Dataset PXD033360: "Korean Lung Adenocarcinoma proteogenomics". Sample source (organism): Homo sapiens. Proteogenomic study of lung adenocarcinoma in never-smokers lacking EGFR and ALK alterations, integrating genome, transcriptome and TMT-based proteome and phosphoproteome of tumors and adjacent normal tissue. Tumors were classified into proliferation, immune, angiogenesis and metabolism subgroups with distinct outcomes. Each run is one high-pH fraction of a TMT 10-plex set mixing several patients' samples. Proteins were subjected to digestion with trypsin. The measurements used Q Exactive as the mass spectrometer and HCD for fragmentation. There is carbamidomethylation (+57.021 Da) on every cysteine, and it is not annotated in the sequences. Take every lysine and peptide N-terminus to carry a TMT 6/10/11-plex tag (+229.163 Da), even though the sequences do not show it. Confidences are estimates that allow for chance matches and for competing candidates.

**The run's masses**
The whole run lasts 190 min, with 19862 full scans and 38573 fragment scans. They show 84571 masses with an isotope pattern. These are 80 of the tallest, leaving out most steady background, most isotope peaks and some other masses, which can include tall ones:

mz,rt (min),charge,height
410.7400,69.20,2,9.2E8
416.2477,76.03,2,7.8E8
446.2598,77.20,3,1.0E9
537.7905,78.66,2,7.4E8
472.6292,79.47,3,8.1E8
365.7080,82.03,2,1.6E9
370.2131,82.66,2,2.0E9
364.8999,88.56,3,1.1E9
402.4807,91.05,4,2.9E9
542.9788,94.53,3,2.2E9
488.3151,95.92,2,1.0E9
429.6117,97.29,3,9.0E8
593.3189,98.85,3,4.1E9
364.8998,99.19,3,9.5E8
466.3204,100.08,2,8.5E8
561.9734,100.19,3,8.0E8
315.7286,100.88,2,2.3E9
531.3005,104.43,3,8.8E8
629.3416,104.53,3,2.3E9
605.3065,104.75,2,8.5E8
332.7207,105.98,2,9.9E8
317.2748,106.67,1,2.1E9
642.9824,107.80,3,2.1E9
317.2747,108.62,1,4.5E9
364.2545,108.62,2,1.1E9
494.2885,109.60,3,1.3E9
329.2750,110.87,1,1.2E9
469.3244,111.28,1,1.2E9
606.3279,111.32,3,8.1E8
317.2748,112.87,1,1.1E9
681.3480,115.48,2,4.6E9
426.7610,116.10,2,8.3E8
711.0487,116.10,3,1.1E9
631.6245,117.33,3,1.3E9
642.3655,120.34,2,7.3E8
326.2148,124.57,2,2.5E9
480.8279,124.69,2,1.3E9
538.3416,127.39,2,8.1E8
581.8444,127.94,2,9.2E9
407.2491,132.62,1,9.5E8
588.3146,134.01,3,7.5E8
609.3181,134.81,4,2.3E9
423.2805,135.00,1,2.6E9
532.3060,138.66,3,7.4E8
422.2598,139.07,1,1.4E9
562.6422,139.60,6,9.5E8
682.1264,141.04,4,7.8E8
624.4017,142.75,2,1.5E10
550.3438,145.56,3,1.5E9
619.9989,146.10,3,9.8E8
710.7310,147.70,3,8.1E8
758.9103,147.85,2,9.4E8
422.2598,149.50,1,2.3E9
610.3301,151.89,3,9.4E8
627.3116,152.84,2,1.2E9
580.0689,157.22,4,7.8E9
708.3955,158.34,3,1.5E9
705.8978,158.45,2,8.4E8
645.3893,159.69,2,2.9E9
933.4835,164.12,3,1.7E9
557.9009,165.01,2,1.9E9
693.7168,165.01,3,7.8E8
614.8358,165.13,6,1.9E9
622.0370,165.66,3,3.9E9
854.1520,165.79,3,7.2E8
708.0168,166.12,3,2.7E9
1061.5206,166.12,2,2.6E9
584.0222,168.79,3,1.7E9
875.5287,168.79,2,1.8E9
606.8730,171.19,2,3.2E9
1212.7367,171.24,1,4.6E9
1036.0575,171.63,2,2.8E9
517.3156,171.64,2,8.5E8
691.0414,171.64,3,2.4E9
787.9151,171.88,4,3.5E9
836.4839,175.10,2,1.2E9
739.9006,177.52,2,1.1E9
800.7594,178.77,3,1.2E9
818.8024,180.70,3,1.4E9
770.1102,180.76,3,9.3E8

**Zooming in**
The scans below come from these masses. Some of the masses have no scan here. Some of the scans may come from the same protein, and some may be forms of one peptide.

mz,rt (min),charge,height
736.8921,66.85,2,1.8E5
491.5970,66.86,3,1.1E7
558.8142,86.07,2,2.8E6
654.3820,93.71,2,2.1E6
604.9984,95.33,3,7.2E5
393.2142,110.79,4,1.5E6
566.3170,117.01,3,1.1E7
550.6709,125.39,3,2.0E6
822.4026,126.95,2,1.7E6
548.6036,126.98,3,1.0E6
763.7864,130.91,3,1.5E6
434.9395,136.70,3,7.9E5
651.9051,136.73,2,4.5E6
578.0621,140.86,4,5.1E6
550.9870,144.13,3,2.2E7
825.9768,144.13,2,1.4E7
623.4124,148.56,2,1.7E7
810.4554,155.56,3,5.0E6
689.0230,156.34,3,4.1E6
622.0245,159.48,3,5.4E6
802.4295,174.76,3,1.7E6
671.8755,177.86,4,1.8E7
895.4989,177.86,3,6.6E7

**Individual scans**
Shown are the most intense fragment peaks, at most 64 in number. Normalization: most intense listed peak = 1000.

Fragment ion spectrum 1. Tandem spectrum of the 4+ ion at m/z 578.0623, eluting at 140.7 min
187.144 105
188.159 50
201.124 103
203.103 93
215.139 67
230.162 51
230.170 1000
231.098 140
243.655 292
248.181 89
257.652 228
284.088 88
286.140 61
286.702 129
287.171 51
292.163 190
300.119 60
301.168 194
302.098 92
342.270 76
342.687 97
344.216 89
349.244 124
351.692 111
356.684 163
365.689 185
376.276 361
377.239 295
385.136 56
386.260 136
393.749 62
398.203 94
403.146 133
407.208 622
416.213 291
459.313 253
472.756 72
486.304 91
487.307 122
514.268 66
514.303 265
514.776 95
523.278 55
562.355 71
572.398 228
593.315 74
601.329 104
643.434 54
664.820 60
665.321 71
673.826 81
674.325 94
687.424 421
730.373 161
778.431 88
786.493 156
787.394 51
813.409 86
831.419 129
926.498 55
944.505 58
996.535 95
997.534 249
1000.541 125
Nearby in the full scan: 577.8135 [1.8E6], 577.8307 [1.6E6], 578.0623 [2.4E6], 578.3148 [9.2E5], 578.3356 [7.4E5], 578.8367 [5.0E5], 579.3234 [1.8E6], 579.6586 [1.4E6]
Ion assignments: [(376.276, "y(1)"), (377.239, "b(1)"), (257.652, "b(2)^2"), (601.329, "b(3)"), (301.168, "b(3)^2"), (730.373, "b(4)"), (365.689, "b(4)^2"), (831.419, "b(5)"), (416.213, "b(5)^2"), (944.505, "b(6)"), (472.756, "b(6)^2"), (523.278, "b(7)^2"), (673.826, "b(10)^2"), (459.313, "y(2)-64"), (572.398, "y(3)-64"), (687.424, "y(4)-64"), (786.493, "y(5)-64"), (292.163, "b(3)-18^2"), (356.684, "b(4)-18^2"), (813.409, "b(5)-18"), (407.208, "b(5)-18^2"), (926.498, "b(6)-18"), (664.820, "b(10)-18^2"), (349.244, "a(1)"), (486.304, "a(2)"), (187.144, "int TL-28"), (203.103, "int ET-28"), (215.139, "int TL"), (231.098, "int ET"), (284.088, "int EGD-18"), (286.140, "int GDL"), (302.098, "int EGD"), (403.146, "int TEGD"), (230.170, "cleaved tag"), (665.321, "b(10)-18^2 iso1"), (674.325, "b(10)^2 iso1")]
What it could be: {"FHSETLTEGDLVDLM[+15.9949]K": "highly likely"}
Source protein: Carbonyl reductase [NADPH] 3 (CBR3, O75828)

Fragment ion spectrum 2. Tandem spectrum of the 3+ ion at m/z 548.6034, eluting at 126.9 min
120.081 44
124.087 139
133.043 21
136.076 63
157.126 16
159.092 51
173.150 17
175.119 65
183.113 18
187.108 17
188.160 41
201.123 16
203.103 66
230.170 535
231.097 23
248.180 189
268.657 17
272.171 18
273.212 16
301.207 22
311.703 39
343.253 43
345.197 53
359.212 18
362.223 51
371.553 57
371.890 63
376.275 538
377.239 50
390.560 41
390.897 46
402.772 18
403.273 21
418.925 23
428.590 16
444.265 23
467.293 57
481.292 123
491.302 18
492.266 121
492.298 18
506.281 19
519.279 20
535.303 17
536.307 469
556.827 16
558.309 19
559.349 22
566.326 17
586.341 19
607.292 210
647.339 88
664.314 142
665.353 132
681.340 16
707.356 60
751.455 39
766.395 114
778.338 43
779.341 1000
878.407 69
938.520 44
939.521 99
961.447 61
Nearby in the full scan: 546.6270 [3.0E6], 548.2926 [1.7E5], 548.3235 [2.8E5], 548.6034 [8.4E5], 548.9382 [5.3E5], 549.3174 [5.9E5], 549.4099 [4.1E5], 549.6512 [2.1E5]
Ion assignments: [(376.275, "y(1)"), (536.307, "y(2)"), (268.657, "y(2)^2"), (665.353, "y(3)"), (766.395, "y(4)"), (377.239, "b(1)"), (492.266, "b(2)"), (607.292, "b(3)"), (664.314, "b(4)"), (779.341, "b(5)"), (878.407, "b(6)"), (519.279, "y(2)-17"), (647.339, "y(3)-18"), (961.447, "b(7)-18"), (183.113, "int VT-18"), (201.123, "int VT"), (203.103, "int TE-28"), (231.097, "int TE"), (120.081, "F immonium"), (133.043, "C(cam) immonium"), (230.170, "cleaved tag")]
What it could be: {"FDDGDVTECK": "almost certain"}
Source protein: Ubiquitin carboxyl-terminal hydrolase 9X (USP9X, Q93008) (or a close relative)

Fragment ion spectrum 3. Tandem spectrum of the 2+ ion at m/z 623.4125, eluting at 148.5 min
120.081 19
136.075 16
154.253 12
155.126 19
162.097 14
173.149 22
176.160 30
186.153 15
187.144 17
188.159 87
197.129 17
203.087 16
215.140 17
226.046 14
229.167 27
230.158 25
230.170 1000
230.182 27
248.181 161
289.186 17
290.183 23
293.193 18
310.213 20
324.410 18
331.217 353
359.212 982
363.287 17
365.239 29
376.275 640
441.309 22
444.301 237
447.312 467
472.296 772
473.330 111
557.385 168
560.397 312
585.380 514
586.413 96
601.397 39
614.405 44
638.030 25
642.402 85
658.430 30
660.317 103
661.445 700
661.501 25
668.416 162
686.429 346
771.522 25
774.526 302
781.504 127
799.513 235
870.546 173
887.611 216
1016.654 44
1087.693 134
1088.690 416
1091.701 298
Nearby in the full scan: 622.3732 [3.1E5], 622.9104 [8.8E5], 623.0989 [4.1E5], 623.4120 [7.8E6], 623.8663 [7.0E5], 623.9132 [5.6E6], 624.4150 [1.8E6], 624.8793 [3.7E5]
Ion assignments: [(376.275, "y(1)"), (447.312, "y(2)"), (560.397, "y(3)"), (661.445, "y(4)"), (774.526, "y(5)"), (887.611, "y(6)"), (359.212, "b(1)"), (472.296, "b(2)"), (585.380, "b(3)"), (686.429, "b(4)"), (799.513, "b(5)"), (870.546, "b(6)"), (668.416, "b(4)-18"), (781.504, "b(5)-18"), (331.217, "a(1)"), (557.385, "a(3)"), (658.430, "a(4)"), (771.522, "a(5)"), (614.405, "prec-18^2"), (187.144, "int IT-28"), (197.129, "int IT-18"), (215.140, "int IT"), (441.309, "int LITL"), (230.170, "cleaved tag")]
What it could be: {"ELITLAK": "almost certain"}
Source protein: Uridine 5'-monophosphate synthase (UMPS, P11172)

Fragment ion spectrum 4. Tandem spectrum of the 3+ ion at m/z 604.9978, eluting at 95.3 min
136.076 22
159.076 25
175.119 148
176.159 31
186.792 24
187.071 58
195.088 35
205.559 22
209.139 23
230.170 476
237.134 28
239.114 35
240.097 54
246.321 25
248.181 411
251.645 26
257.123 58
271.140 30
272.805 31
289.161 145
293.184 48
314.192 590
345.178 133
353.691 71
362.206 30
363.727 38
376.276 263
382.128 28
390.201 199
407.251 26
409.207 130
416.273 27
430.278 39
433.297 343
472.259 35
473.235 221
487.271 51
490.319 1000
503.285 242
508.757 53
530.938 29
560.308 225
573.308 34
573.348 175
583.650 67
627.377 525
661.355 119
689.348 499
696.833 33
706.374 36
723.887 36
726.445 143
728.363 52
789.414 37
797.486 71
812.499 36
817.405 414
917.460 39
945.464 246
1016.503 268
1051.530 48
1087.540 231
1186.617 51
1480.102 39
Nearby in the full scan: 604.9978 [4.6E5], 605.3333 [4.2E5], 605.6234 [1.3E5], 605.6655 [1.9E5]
Ion assignments: [(376.276, "y(1)"), (433.297, "y(2)"), (490.319, "y(3)"), (627.377, "y(4)"), (314.192, "y(4)^2"), (726.445, "y(5)"), (363.727, "y(5)^2"), (797.486, "y(6)"), (390.201, "b(1)"), (503.285, "b(2)"), (560.308, "b(3)"), (689.348, "b(4)"), (817.405, "b(5)"), (945.464, "b(6)"), (1016.503, "b(7)"), (1087.540, "b(8)"), (1186.617, "b(9)"), (416.273, "y(2)-17"), (362.206, "a(1)"), (661.355, "a(4)"), (789.414, "a(5)"), (159.076, "int GE-28"), (187.071, "int GE"), (195.088, "int HG"), (209.139, "int VH-28"), (237.134, "int VH"), (257.123, "int QQ"), (271.140, "int QAA"), (230.170, "cleaved tag")]
What it could be: {"CLGEQQAAVHGGK": "almost certain"}
Source protein: GATOR1 complex protein DEPDC5 (DEPDC5, O75140)

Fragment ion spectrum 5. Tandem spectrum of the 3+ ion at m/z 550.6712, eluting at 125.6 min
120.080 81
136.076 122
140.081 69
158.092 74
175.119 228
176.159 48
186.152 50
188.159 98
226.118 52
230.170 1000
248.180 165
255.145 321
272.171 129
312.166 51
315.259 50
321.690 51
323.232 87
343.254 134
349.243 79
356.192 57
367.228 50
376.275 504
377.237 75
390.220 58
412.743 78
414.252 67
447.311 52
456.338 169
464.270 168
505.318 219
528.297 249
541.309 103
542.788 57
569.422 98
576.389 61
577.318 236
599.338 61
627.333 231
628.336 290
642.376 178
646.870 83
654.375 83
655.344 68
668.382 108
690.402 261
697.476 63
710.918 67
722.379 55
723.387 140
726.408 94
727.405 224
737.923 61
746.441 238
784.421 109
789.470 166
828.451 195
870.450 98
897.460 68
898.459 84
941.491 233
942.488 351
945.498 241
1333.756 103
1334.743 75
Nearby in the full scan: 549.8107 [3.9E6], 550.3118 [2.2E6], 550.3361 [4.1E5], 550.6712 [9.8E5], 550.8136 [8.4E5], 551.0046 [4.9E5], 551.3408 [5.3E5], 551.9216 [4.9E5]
Ion assignments: [(376.275, "y(1)"), (505.318, "y(2)"), (668.382, "y(3)"), (412.743, "y(4)^2"), (654.375, "y(8)^2"), (343.254, "b(1)"), (456.338, "b(2)"), (569.422, "b(3)"), (697.476, "b(4)"), (315.259, "a(1)"), (136.076, "Y immonium"), (230.170, "cleaved tag")]
What it could be: {"ILIQERYEK": "almost certain"}
Source protein: Splicing factor 3A subunit 1 (SF3A1, Q15459)

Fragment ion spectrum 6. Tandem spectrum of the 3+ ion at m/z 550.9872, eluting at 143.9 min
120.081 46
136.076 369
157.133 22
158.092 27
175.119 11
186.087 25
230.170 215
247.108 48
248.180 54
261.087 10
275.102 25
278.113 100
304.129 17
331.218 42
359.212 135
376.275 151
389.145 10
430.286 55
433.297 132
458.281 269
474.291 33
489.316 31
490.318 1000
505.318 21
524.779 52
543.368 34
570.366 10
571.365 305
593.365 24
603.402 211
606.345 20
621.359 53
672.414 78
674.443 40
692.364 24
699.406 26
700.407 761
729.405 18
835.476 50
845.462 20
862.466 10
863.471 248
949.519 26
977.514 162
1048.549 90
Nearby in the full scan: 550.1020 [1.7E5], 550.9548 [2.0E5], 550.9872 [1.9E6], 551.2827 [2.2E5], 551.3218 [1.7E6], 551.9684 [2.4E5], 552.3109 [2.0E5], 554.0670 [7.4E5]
Ion assignments: [(376.275, "y(1)"), (433.297, "y(2)"), (490.318, "y(3)"), (603.402, "y(4)"), (674.443, "y(5)"), (359.212, "b(1)"), (458.281, "b(2)"), (571.365, "b(3)"), (700.407, "b(4)"), (863.471, "b(5)"), (977.514, "b(6)"), (1048.549, "b(7)"), (845.462, "b(5)-18"), (331.218, "a(1)"), (430.286, "a(2)"), (543.368, "a(3)"), (672.414, "a(4)"), (835.476, "a(5)"), (949.519, "a(6)"), (158.092, "int NA-28"), (186.087, "int NA"), (278.113, "int YN"), (136.076, "Y immonium"), (230.170, "cleaved tag")]
What it could be: {"EVLEYNAIGGK": "almost certain"}
Source protein: Farnesyl pyrophosphate synthase (FDPS, P14324)

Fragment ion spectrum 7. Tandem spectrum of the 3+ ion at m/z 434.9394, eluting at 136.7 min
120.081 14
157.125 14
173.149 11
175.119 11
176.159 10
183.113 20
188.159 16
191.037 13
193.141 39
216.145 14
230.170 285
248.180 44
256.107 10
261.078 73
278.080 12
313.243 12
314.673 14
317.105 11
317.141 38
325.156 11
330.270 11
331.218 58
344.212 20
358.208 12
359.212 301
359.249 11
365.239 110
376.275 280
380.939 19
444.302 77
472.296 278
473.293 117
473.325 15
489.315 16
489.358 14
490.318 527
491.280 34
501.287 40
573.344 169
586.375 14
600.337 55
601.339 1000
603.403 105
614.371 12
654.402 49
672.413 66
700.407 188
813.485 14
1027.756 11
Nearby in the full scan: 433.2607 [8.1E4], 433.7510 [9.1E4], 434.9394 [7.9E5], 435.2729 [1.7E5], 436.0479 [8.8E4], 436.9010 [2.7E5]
Ion assignments: [(376.275, "y(1)"), (490.318, "y(2)"), (603.403, "y(3)"), (359.212, "b(1)"), (472.296, "b(2)"), (601.339, "b(3)"), (700.407, "b(4)"), (813.485, "b(5)"), (359.249, "y(1)-17"), (473.293, "y(2)-17"), (586.375, "y(3)-17"), (331.218, "a(1)"), (444.302, "a(2)"), (573.344, "a(3)"), (672.413, "a(4)"), (230.170, "cleaved tag")]
What it could be: {"EIEVLNK": "almost certain"}
Source protein: Obg-like ATPase 1 (OLA1, Q9NTK5)

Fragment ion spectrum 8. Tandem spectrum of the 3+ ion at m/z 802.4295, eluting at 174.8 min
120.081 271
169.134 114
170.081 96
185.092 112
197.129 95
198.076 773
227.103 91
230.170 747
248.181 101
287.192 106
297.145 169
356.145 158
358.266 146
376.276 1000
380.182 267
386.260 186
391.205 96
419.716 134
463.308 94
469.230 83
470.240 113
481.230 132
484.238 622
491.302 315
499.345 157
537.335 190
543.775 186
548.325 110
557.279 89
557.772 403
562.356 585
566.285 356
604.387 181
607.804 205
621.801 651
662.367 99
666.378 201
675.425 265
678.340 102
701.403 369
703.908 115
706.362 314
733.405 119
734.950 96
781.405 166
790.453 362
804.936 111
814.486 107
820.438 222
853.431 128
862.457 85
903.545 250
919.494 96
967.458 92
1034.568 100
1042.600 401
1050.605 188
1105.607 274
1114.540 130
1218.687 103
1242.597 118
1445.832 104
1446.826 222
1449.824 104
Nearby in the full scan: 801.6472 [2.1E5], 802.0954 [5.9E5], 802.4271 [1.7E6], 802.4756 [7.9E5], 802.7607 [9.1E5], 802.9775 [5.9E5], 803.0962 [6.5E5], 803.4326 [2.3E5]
Ion assignments: [(376.276, "y(1)"), (491.302, "y(2)"), (604.387, "y(3)"), (675.425, "y(4)"), (790.453, "y(5)"), (1050.605, "y(7)"), (537.335, "b(3)"), (666.378, "b(4)"), (781.405, "b(5)"), (391.205, "b(5)^2"), (419.716, "b(6)^2"), (484.238, "b(7)^2"), (1114.540, "b(8)"), (557.772, "b(8)^2"), (1242.597, "b(9)"), (621.801, "b(9)^2"), (678.340, "b(10)^2"), (358.266, "y(1)-18"), (120.081, "F immonium"), (230.170, "cleaved tag")]
What it could be: {"IGHEN[+0.9840]GEFQIFLDALDK": "almost certain"}
Source protein: Carbonic anhydrase 3 (CA3, P07451)

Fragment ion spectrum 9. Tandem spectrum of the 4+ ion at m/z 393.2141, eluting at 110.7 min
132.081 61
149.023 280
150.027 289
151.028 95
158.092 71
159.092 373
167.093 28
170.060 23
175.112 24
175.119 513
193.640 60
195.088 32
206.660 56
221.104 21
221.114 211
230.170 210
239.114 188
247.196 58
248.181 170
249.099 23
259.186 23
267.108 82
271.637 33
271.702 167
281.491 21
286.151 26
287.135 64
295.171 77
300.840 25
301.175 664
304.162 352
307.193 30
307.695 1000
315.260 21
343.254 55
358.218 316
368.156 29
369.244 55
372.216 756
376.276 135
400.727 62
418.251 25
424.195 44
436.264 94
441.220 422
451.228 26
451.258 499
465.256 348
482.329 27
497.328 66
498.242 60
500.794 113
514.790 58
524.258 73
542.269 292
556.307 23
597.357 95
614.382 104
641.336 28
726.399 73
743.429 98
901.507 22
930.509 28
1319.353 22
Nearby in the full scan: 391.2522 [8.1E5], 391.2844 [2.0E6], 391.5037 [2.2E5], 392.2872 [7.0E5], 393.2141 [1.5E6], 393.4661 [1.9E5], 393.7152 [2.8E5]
Ion assignments: [(175.119, "y(1)"), (304.162, "y(2)"), (441.220, "y(3)"), (221.114, "y(3)^2"), (542.269, "y(4)"), (271.637, "y(4)^2"), (641.336, "y(5)"), (193.640, "b(1)^2"), (614.382, "b(3)"), (307.695, "b(3)^2"), (743.429, "b(4)"), (372.216, "b(4)^2"), (465.256, "b(5)^2"), (514.790, "b(6)^2"), (158.092, "y(1)-17"), (286.151, "y(2)-18"), (287.135, "y(2)-17"), (424.195, "y(3)-17"), (524.258, "y(4)-18"), (482.329, "b(2)-17"), (597.357, "b(3)-17"), (726.399, "b(4)-17"), (556.307, "b(7)-18^2"), (221.104, "int TH-18"), (239.114, "int TH"), (249.099, "int HE-18"), (267.108, "int HE"), (368.156, "int THE"), (159.092, "W immonium"), (230.170, "cleaved tag")]
What it could be: {"RLDEWVTHER": "almost certain"}
Source protein: Histone acetyltransferase KAT5 (KAT5, Q92993)

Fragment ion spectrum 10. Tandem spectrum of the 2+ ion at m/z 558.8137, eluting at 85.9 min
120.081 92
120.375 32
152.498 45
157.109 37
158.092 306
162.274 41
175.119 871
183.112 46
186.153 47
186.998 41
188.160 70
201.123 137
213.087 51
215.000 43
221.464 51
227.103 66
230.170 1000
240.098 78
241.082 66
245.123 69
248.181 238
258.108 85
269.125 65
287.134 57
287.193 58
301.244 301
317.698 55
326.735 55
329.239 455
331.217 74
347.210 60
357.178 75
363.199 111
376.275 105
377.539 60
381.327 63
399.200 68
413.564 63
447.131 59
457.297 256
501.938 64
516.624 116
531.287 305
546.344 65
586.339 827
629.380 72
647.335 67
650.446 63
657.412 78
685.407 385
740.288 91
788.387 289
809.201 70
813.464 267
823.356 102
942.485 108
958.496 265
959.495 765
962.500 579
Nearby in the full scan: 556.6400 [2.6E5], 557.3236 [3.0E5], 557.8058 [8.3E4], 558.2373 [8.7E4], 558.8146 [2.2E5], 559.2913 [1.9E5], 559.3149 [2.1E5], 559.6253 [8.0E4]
Ion assignments: [(175.119, "y(1)"), (531.287, "y(4)"), (788.387, "y(6)"), (329.239, "b(1)"), (457.297, "b(2)"), (586.339, "b(3)"), (685.407, "b(4)"), (813.464, "b(5)"), (157.109, "y(1)-18"), (158.092, "y(1)-17"), (287.134, "y(2)-17"), (301.244, "a(1)"), (657.412, "a(4)"), (240.098, "int QE-18"), (258.108, "int QE"), (357.178, "int QEV"), (230.170, "cleaved tag")]
What it could be: {"VQEVQER": "highly likely"}
Source protein: Ubiquitin carboxyl-terminal hydrolase 9X (USP9X, Q93008) (or a close relative)

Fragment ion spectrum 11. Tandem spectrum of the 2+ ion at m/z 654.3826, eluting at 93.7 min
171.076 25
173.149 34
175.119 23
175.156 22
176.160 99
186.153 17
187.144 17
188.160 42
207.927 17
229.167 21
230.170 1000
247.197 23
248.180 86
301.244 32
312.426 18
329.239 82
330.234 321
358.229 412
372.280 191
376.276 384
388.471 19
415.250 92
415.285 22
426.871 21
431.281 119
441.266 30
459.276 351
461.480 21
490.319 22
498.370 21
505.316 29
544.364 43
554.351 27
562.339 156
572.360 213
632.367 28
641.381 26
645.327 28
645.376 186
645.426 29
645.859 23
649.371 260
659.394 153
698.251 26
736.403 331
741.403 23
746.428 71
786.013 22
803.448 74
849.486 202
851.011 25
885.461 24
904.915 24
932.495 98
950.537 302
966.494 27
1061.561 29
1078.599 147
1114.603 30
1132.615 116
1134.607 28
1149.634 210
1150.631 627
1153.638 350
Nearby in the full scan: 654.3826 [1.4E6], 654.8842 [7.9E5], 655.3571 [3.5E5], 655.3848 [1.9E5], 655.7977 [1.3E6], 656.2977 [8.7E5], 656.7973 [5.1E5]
Ion assignments: [(376.276, "y(1)"), (505.316, "y(2)"), (562.339, "y(3)"), (649.371, "y(4)"), (736.403, "y(5)"), (849.486, "y(6)"), (950.537, "y(7)"), (358.229, "b(1)"), (459.276, "b(2)"), (572.360, "b(3)"), (659.394, "b(4)"), (746.428, "b(5)"), (803.448, "b(6)"), (932.495, "b(7)"), (441.266, "b(2)-18"), (554.351, "b(3)-18"), (641.381, "b(4)-18"), (330.234, "a(1)"), (431.281, "a(2)"), (544.364, "a(3)"), (645.376, "prec-18^2"), (230.170, "cleaved tag")]
What it could be: {"QTLSSGEK": "almost certain"}
Source protein: Gigaxonin (GAN, Q9H2C0)

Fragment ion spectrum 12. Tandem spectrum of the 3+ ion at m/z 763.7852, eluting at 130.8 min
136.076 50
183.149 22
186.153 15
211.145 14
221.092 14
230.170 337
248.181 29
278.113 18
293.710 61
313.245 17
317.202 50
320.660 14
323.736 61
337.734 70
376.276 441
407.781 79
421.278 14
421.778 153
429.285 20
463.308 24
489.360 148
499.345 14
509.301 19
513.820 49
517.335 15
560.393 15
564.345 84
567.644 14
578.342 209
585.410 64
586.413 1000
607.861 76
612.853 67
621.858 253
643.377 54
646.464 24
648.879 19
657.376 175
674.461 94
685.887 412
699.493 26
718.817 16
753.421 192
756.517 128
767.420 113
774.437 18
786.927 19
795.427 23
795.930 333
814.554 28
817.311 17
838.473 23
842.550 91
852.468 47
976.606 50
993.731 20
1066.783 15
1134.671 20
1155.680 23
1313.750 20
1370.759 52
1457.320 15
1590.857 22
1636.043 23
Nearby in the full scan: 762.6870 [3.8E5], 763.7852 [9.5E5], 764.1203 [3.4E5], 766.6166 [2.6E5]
Ion assignments: [(376.276, "y(1)"), (489.360, "y(2)"), (586.413, "y(3)"), (293.710, "y(3)^2"), (699.493, "y(4)"), (756.517, "y(5)"), (976.606, "y(7)"), (1134.671, "y(9)"), (317.202, "b(1)"), (674.461, "b(2)"), (337.734, "b(2)^2"), (842.550, "b(4)"), (421.778, "b(4)^2"), (513.820, "b(6)^2"), (1155.680, "b(7)"), (578.342, "b(7)^2"), (621.858, "b(8)^2"), (1313.750, "b(9)"), (657.376, "b(9)^2"), (1370.759, "b(10)"), (685.887, "b(10)^2"), (767.420, "b(11)^2"), (1590.857, "b(12)"), (795.930, "b(12)^2"), (852.468, "b(13)^2"), (612.853, "b(8)-18^2"), (786.927, "b(12)-18^2"), (646.464, "a(2)"), (814.554, "a(4)"), (183.149, "int IP-28"), (211.145, "int IP"), (221.092, "int GY"), (278.113, "int GYG"), (136.076, "Y immonium"), (230.170, "cleaved tag")]
What it could be: {"SKPAPSESAGYGIPLK": "almost certain"}
Source protein: Receptor expression-enhancing protein 3 (REEP3, Q6NUK4)

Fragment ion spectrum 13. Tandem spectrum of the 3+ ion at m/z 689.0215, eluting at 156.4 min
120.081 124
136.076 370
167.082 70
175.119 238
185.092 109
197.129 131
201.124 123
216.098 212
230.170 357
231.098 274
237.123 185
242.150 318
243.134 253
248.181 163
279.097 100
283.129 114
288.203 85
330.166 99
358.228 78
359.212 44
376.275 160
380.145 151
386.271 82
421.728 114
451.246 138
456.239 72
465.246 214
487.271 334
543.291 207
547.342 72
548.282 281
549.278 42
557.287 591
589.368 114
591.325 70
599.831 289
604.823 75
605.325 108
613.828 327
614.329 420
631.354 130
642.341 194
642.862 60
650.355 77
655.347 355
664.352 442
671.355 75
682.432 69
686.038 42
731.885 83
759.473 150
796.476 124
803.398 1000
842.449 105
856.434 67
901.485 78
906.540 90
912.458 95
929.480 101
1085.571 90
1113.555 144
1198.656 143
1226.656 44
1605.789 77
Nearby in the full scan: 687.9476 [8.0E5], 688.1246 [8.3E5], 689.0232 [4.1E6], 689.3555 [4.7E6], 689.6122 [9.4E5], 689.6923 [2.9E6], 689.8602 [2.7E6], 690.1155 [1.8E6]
Ion assignments: [(386.271, "b(1)"), (631.354, "b(3)"), (842.449, "b(5)"), (421.728, "b(5)^2"), (929.480, "b(6)"), (465.246, "b(6)^2"), (557.287, "b(8)^2"), (1226.656, "b(9)"), (613.828, "b(9)^2"), (664.352, "b(10)^2"), (1605.789, "b(12)"), (803.398, "b(12)^2"), (242.150, "y(2)-18"), (243.134, "y(2)-17"), (330.166, "y(3)-17"), (614.329, "b(3)-17"), (912.458, "b(6)-17"), (456.239, "b(6)-18^2"), (548.282, "b(8)-18^2"), (604.823, "b(9)-18^2"), (655.347, "b(10)-18^2"), (901.485, "a(6)"), (1198.656, "a(9)"), (167.082, "int SP-18"), (185.092, "int SP"), (201.124, "int SI"), (216.098, "int SQ"), (279.097, "int YD"), (380.145, "int TYD"), (136.076, "Y immonium"), (230.170, "cleaved tag"), (605.325, "b(9)-18^2 iso1")]
What it could be: {"RMNPNSPSITYDISQL": "almost certain"}
Source protein: Enhancer of rudimentary homolog (ERH, P84090)

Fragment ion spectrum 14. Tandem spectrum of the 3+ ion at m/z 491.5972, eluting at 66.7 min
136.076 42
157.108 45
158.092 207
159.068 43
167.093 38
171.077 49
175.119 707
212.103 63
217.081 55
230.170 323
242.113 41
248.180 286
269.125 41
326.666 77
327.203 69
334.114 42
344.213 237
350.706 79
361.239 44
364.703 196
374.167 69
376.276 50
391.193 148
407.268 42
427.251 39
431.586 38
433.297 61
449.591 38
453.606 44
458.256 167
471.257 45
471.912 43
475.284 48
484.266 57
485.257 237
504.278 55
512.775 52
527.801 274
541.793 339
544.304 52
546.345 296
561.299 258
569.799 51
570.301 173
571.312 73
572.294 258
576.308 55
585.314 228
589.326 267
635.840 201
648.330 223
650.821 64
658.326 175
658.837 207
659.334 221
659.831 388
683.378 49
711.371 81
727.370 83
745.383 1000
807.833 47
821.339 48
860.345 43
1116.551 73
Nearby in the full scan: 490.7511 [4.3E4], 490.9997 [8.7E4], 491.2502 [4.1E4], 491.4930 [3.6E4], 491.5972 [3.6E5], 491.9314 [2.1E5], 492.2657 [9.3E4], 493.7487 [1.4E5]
Ion assignments: [(175.119, "y(1)"), (391.193, "y(3)"), (504.278, "y(4)"), (561.299, "y(5)"), (648.330, "y(6)"), (745.383, "y(7)"), (344.213, "b(1)"), (458.256, "b(2)"), (572.294, "b(3)"), (364.703, "b(4)^2"), (485.257, "b(7)^2"), (541.793, "b(8)^2"), (585.314, "b(9)^2"), (157.108, "y(1)-18"), (158.092, "y(1)-17"), (374.167, "y(3)-17"), (727.370, "y(7)-18"), (711.371, "b(4)-17"), (576.308, "b(9)-18^2"), (544.304, "a(3)"), (217.081, "int SE"), (242.113, "int PSG"), (230.170, "cleaved tag")]
What it could be: {"NNNRPSGISER": "almost certain"}
Source protein: Immunoglobulin lambda variable 10-54 (IGLV10-54, A0A075B6I4)

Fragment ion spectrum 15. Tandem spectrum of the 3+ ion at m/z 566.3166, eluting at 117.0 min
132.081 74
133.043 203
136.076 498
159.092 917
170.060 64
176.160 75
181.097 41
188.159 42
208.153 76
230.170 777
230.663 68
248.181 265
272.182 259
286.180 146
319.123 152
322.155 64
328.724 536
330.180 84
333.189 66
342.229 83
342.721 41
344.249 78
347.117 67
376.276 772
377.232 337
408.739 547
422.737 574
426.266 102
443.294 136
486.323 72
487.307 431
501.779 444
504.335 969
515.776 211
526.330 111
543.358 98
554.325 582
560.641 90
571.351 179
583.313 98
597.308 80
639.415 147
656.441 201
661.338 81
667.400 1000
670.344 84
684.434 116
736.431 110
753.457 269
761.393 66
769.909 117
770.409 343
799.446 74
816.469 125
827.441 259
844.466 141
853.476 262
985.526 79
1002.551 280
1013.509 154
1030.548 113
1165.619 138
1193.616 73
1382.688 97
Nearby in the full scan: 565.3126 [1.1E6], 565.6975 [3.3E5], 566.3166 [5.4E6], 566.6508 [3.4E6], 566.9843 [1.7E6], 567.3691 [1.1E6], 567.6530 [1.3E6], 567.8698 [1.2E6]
Ion assignments: [(376.276, "y(1)"), (504.335, "y(2)"), (667.400, "y(3)"), (853.476, "y(4)"), (1013.509, "y(5)"), (443.294, "b(2)"), (571.351, "b(3)"), (286.180, "b(3)^2"), (684.434, "b(4)"), (342.721, "b(4)^2"), (844.466, "b(5)"), (422.737, "b(5)^2"), (1030.548, "b(6)"), (515.776, "b(6)^2"), (1193.616, "b(7)"), (597.308, "b(7)^2"), (661.338, "b(8)^2"), (486.323, "y(2)-18"), (487.307, "y(2)-17"), (426.266, "b(2)-17"), (554.325, "b(3)-17"), (827.441, "b(5)-17"), (543.358, "a(3)"), (656.441, "a(4)"), (816.469, "a(5)"), (1002.551, "a(6)"), (1165.619, "a(7)"), (560.641, "prec-17^3"), (319.123, "int CW-28"), (347.117, "int CW"), (133.043, "C(cam) immonium"), (136.076, "Y immonium"), (159.092, "W immonium"), (230.170, "cleaved tag")]
What it could be: {"RGQICWYQK": "almost certain"}
Source protein: Farnesyl pyrophosphate synthase (FDPS, P14324)

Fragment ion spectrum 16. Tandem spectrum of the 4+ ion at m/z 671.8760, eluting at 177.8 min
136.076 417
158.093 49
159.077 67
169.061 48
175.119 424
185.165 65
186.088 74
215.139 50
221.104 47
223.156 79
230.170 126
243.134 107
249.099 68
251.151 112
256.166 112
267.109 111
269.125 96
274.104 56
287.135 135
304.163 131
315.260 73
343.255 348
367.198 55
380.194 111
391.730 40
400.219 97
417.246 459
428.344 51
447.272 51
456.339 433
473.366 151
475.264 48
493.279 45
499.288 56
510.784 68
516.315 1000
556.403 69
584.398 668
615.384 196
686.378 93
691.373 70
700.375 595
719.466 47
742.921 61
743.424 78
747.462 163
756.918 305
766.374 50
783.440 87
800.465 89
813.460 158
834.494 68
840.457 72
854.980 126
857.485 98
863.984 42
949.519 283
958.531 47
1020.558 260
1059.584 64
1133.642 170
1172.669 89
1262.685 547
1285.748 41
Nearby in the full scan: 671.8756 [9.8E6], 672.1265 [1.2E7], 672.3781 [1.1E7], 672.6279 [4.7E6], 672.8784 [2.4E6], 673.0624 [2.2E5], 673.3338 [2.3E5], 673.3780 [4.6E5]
Ion assignments: [(175.119, "y(1)"), (304.163, "y(2)"), (417.246, "y(3)"), (516.315, "y(4)"), (615.384, "y(5)"), (800.465, "y(7)"), (857.485, "y(8)"), (958.531, "y(9)"), (1059.584, "y(10)"), (1172.669, "y(11)"), (1285.748, "y(12)"), (343.255, "b(1)"), (456.339, "b(2)"), (584.398, "b(3)"), (747.462, "b(4)"), (834.494, "b(5)"), (949.519, "b(6)"), (1020.558, "b(7)"), (1133.642, "b(8)"), (1262.685, "b(9)"), (700.375, "b(10)^2"), (756.918, "b(11)^2"), (813.460, "b(12)^2"), (863.984, "b(13)^2"), (158.093, "y(1)-17"), (287.135, "y(2)-17"), (400.219, "y(3)-17"), (499.288, "y(4)-17"), (783.440, "y(7)-17"), (391.730, "y(7)-18^2"), (840.457, "y(8)-17"), (691.373, "b(10)-18^2"), (854.980, "b(13)-18^2"), (315.260, "a(1)"), (428.344, "a(2)"), (556.403, "a(3)"), (719.466, "a(4)"), (159.077, "int TG"), (186.088, "int GQ"), (215.139, "int LT"), (223.156, "int HL-28"), (243.134, "int LE"), (249.099, "int EH-18"), (251.151, "int HL"), (256.166, "int GVV"), (267.109, "int EH"), (274.104, "int SDA"), (380.194, "int LEH"), (493.279, "int LEHL"), (136.076, "Y immonium"), (230.170, "cleaved tag")]
What it could be: {"LLQYSDALEHLLTTGQGVVLER": "almost certain"}
Source protein: NADH dehydrogenase [ubiquinone] 1 alpha subcomplex subunit 10, mitochondrial (NDUFA10, O95299)

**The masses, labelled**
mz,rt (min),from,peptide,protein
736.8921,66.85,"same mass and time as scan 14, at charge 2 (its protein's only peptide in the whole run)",NNNRPSGISER,IGLV10-54 (rests on one peptide)
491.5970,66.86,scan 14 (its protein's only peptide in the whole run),NNNRPSGISER,IGLV10-54 (rests on one peptide)
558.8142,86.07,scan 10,VQEVQER,USP9X (or a close relative)
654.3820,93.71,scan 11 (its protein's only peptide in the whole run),QTLSSGEK,GAN (rests on one peptide)
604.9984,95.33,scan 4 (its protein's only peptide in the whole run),CLGEQQAAVHGGK,DEPDC5 (rests on one peptide)
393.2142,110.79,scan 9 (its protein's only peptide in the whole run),RLDEWVTHER,KAT5 (rests on one peptide)
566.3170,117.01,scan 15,RGQICWYQK,FDPS
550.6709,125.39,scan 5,ILIQERYEK,SF3A1
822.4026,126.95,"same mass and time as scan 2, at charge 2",FDDGDVTECK,USP9X (or a close relative)
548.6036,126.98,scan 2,FDDGDVTECK,USP9X (or a close relative)
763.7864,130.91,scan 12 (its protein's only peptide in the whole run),SKPAPSESAGYGIPLK,REEP3 (rests on one peptide)
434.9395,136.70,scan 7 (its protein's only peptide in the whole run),EIEVLNK,OLA1 (rests on one peptide)
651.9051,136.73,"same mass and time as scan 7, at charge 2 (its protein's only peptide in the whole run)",EIEVLNK,OLA1 (rests on one peptide)
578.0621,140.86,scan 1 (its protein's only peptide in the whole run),FHSETLTEGDLVDLM[+15.9949]K,CBR3 (rests on one peptide)
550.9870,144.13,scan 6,EVLEYNAIGGK,FDPS
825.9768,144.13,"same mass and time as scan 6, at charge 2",EVLEYNAIGGK,FDPS
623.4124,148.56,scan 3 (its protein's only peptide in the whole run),ELITLAK,UMPS (rests on one peptide)
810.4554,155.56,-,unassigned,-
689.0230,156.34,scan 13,RMNPNSPSITYDISQL,ERH
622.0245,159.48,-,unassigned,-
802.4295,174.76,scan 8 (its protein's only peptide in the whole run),IGHEN[+0.9840]GEFQIFLDALDK,CA3 (rests on one peptide)
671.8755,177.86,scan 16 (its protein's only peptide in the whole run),LLQYSDALEHLLTTGQGVVLER,NDUFA10 (rests on one peptide)
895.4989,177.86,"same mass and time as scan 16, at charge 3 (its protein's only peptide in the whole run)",LLQYSDALEHLLTTGQGVVLER,NDUFA10 (rests on one peptide)

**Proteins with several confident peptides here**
- Scans 2 and 10: 2 peptides of Ubiquitin carboxyl-terminal hydrolase 9X (USP9X, Q93008). These scans cover residues 651-657 and 1900-1909 of its 2554 residues. Each could also come from a close relative.
- Scans 6 and 15: 2 peptides of Farnesyl pyrophosphate synthase (FDPS, P14324). These scans cover residues 113-123 and 179-187 of its 419 residues.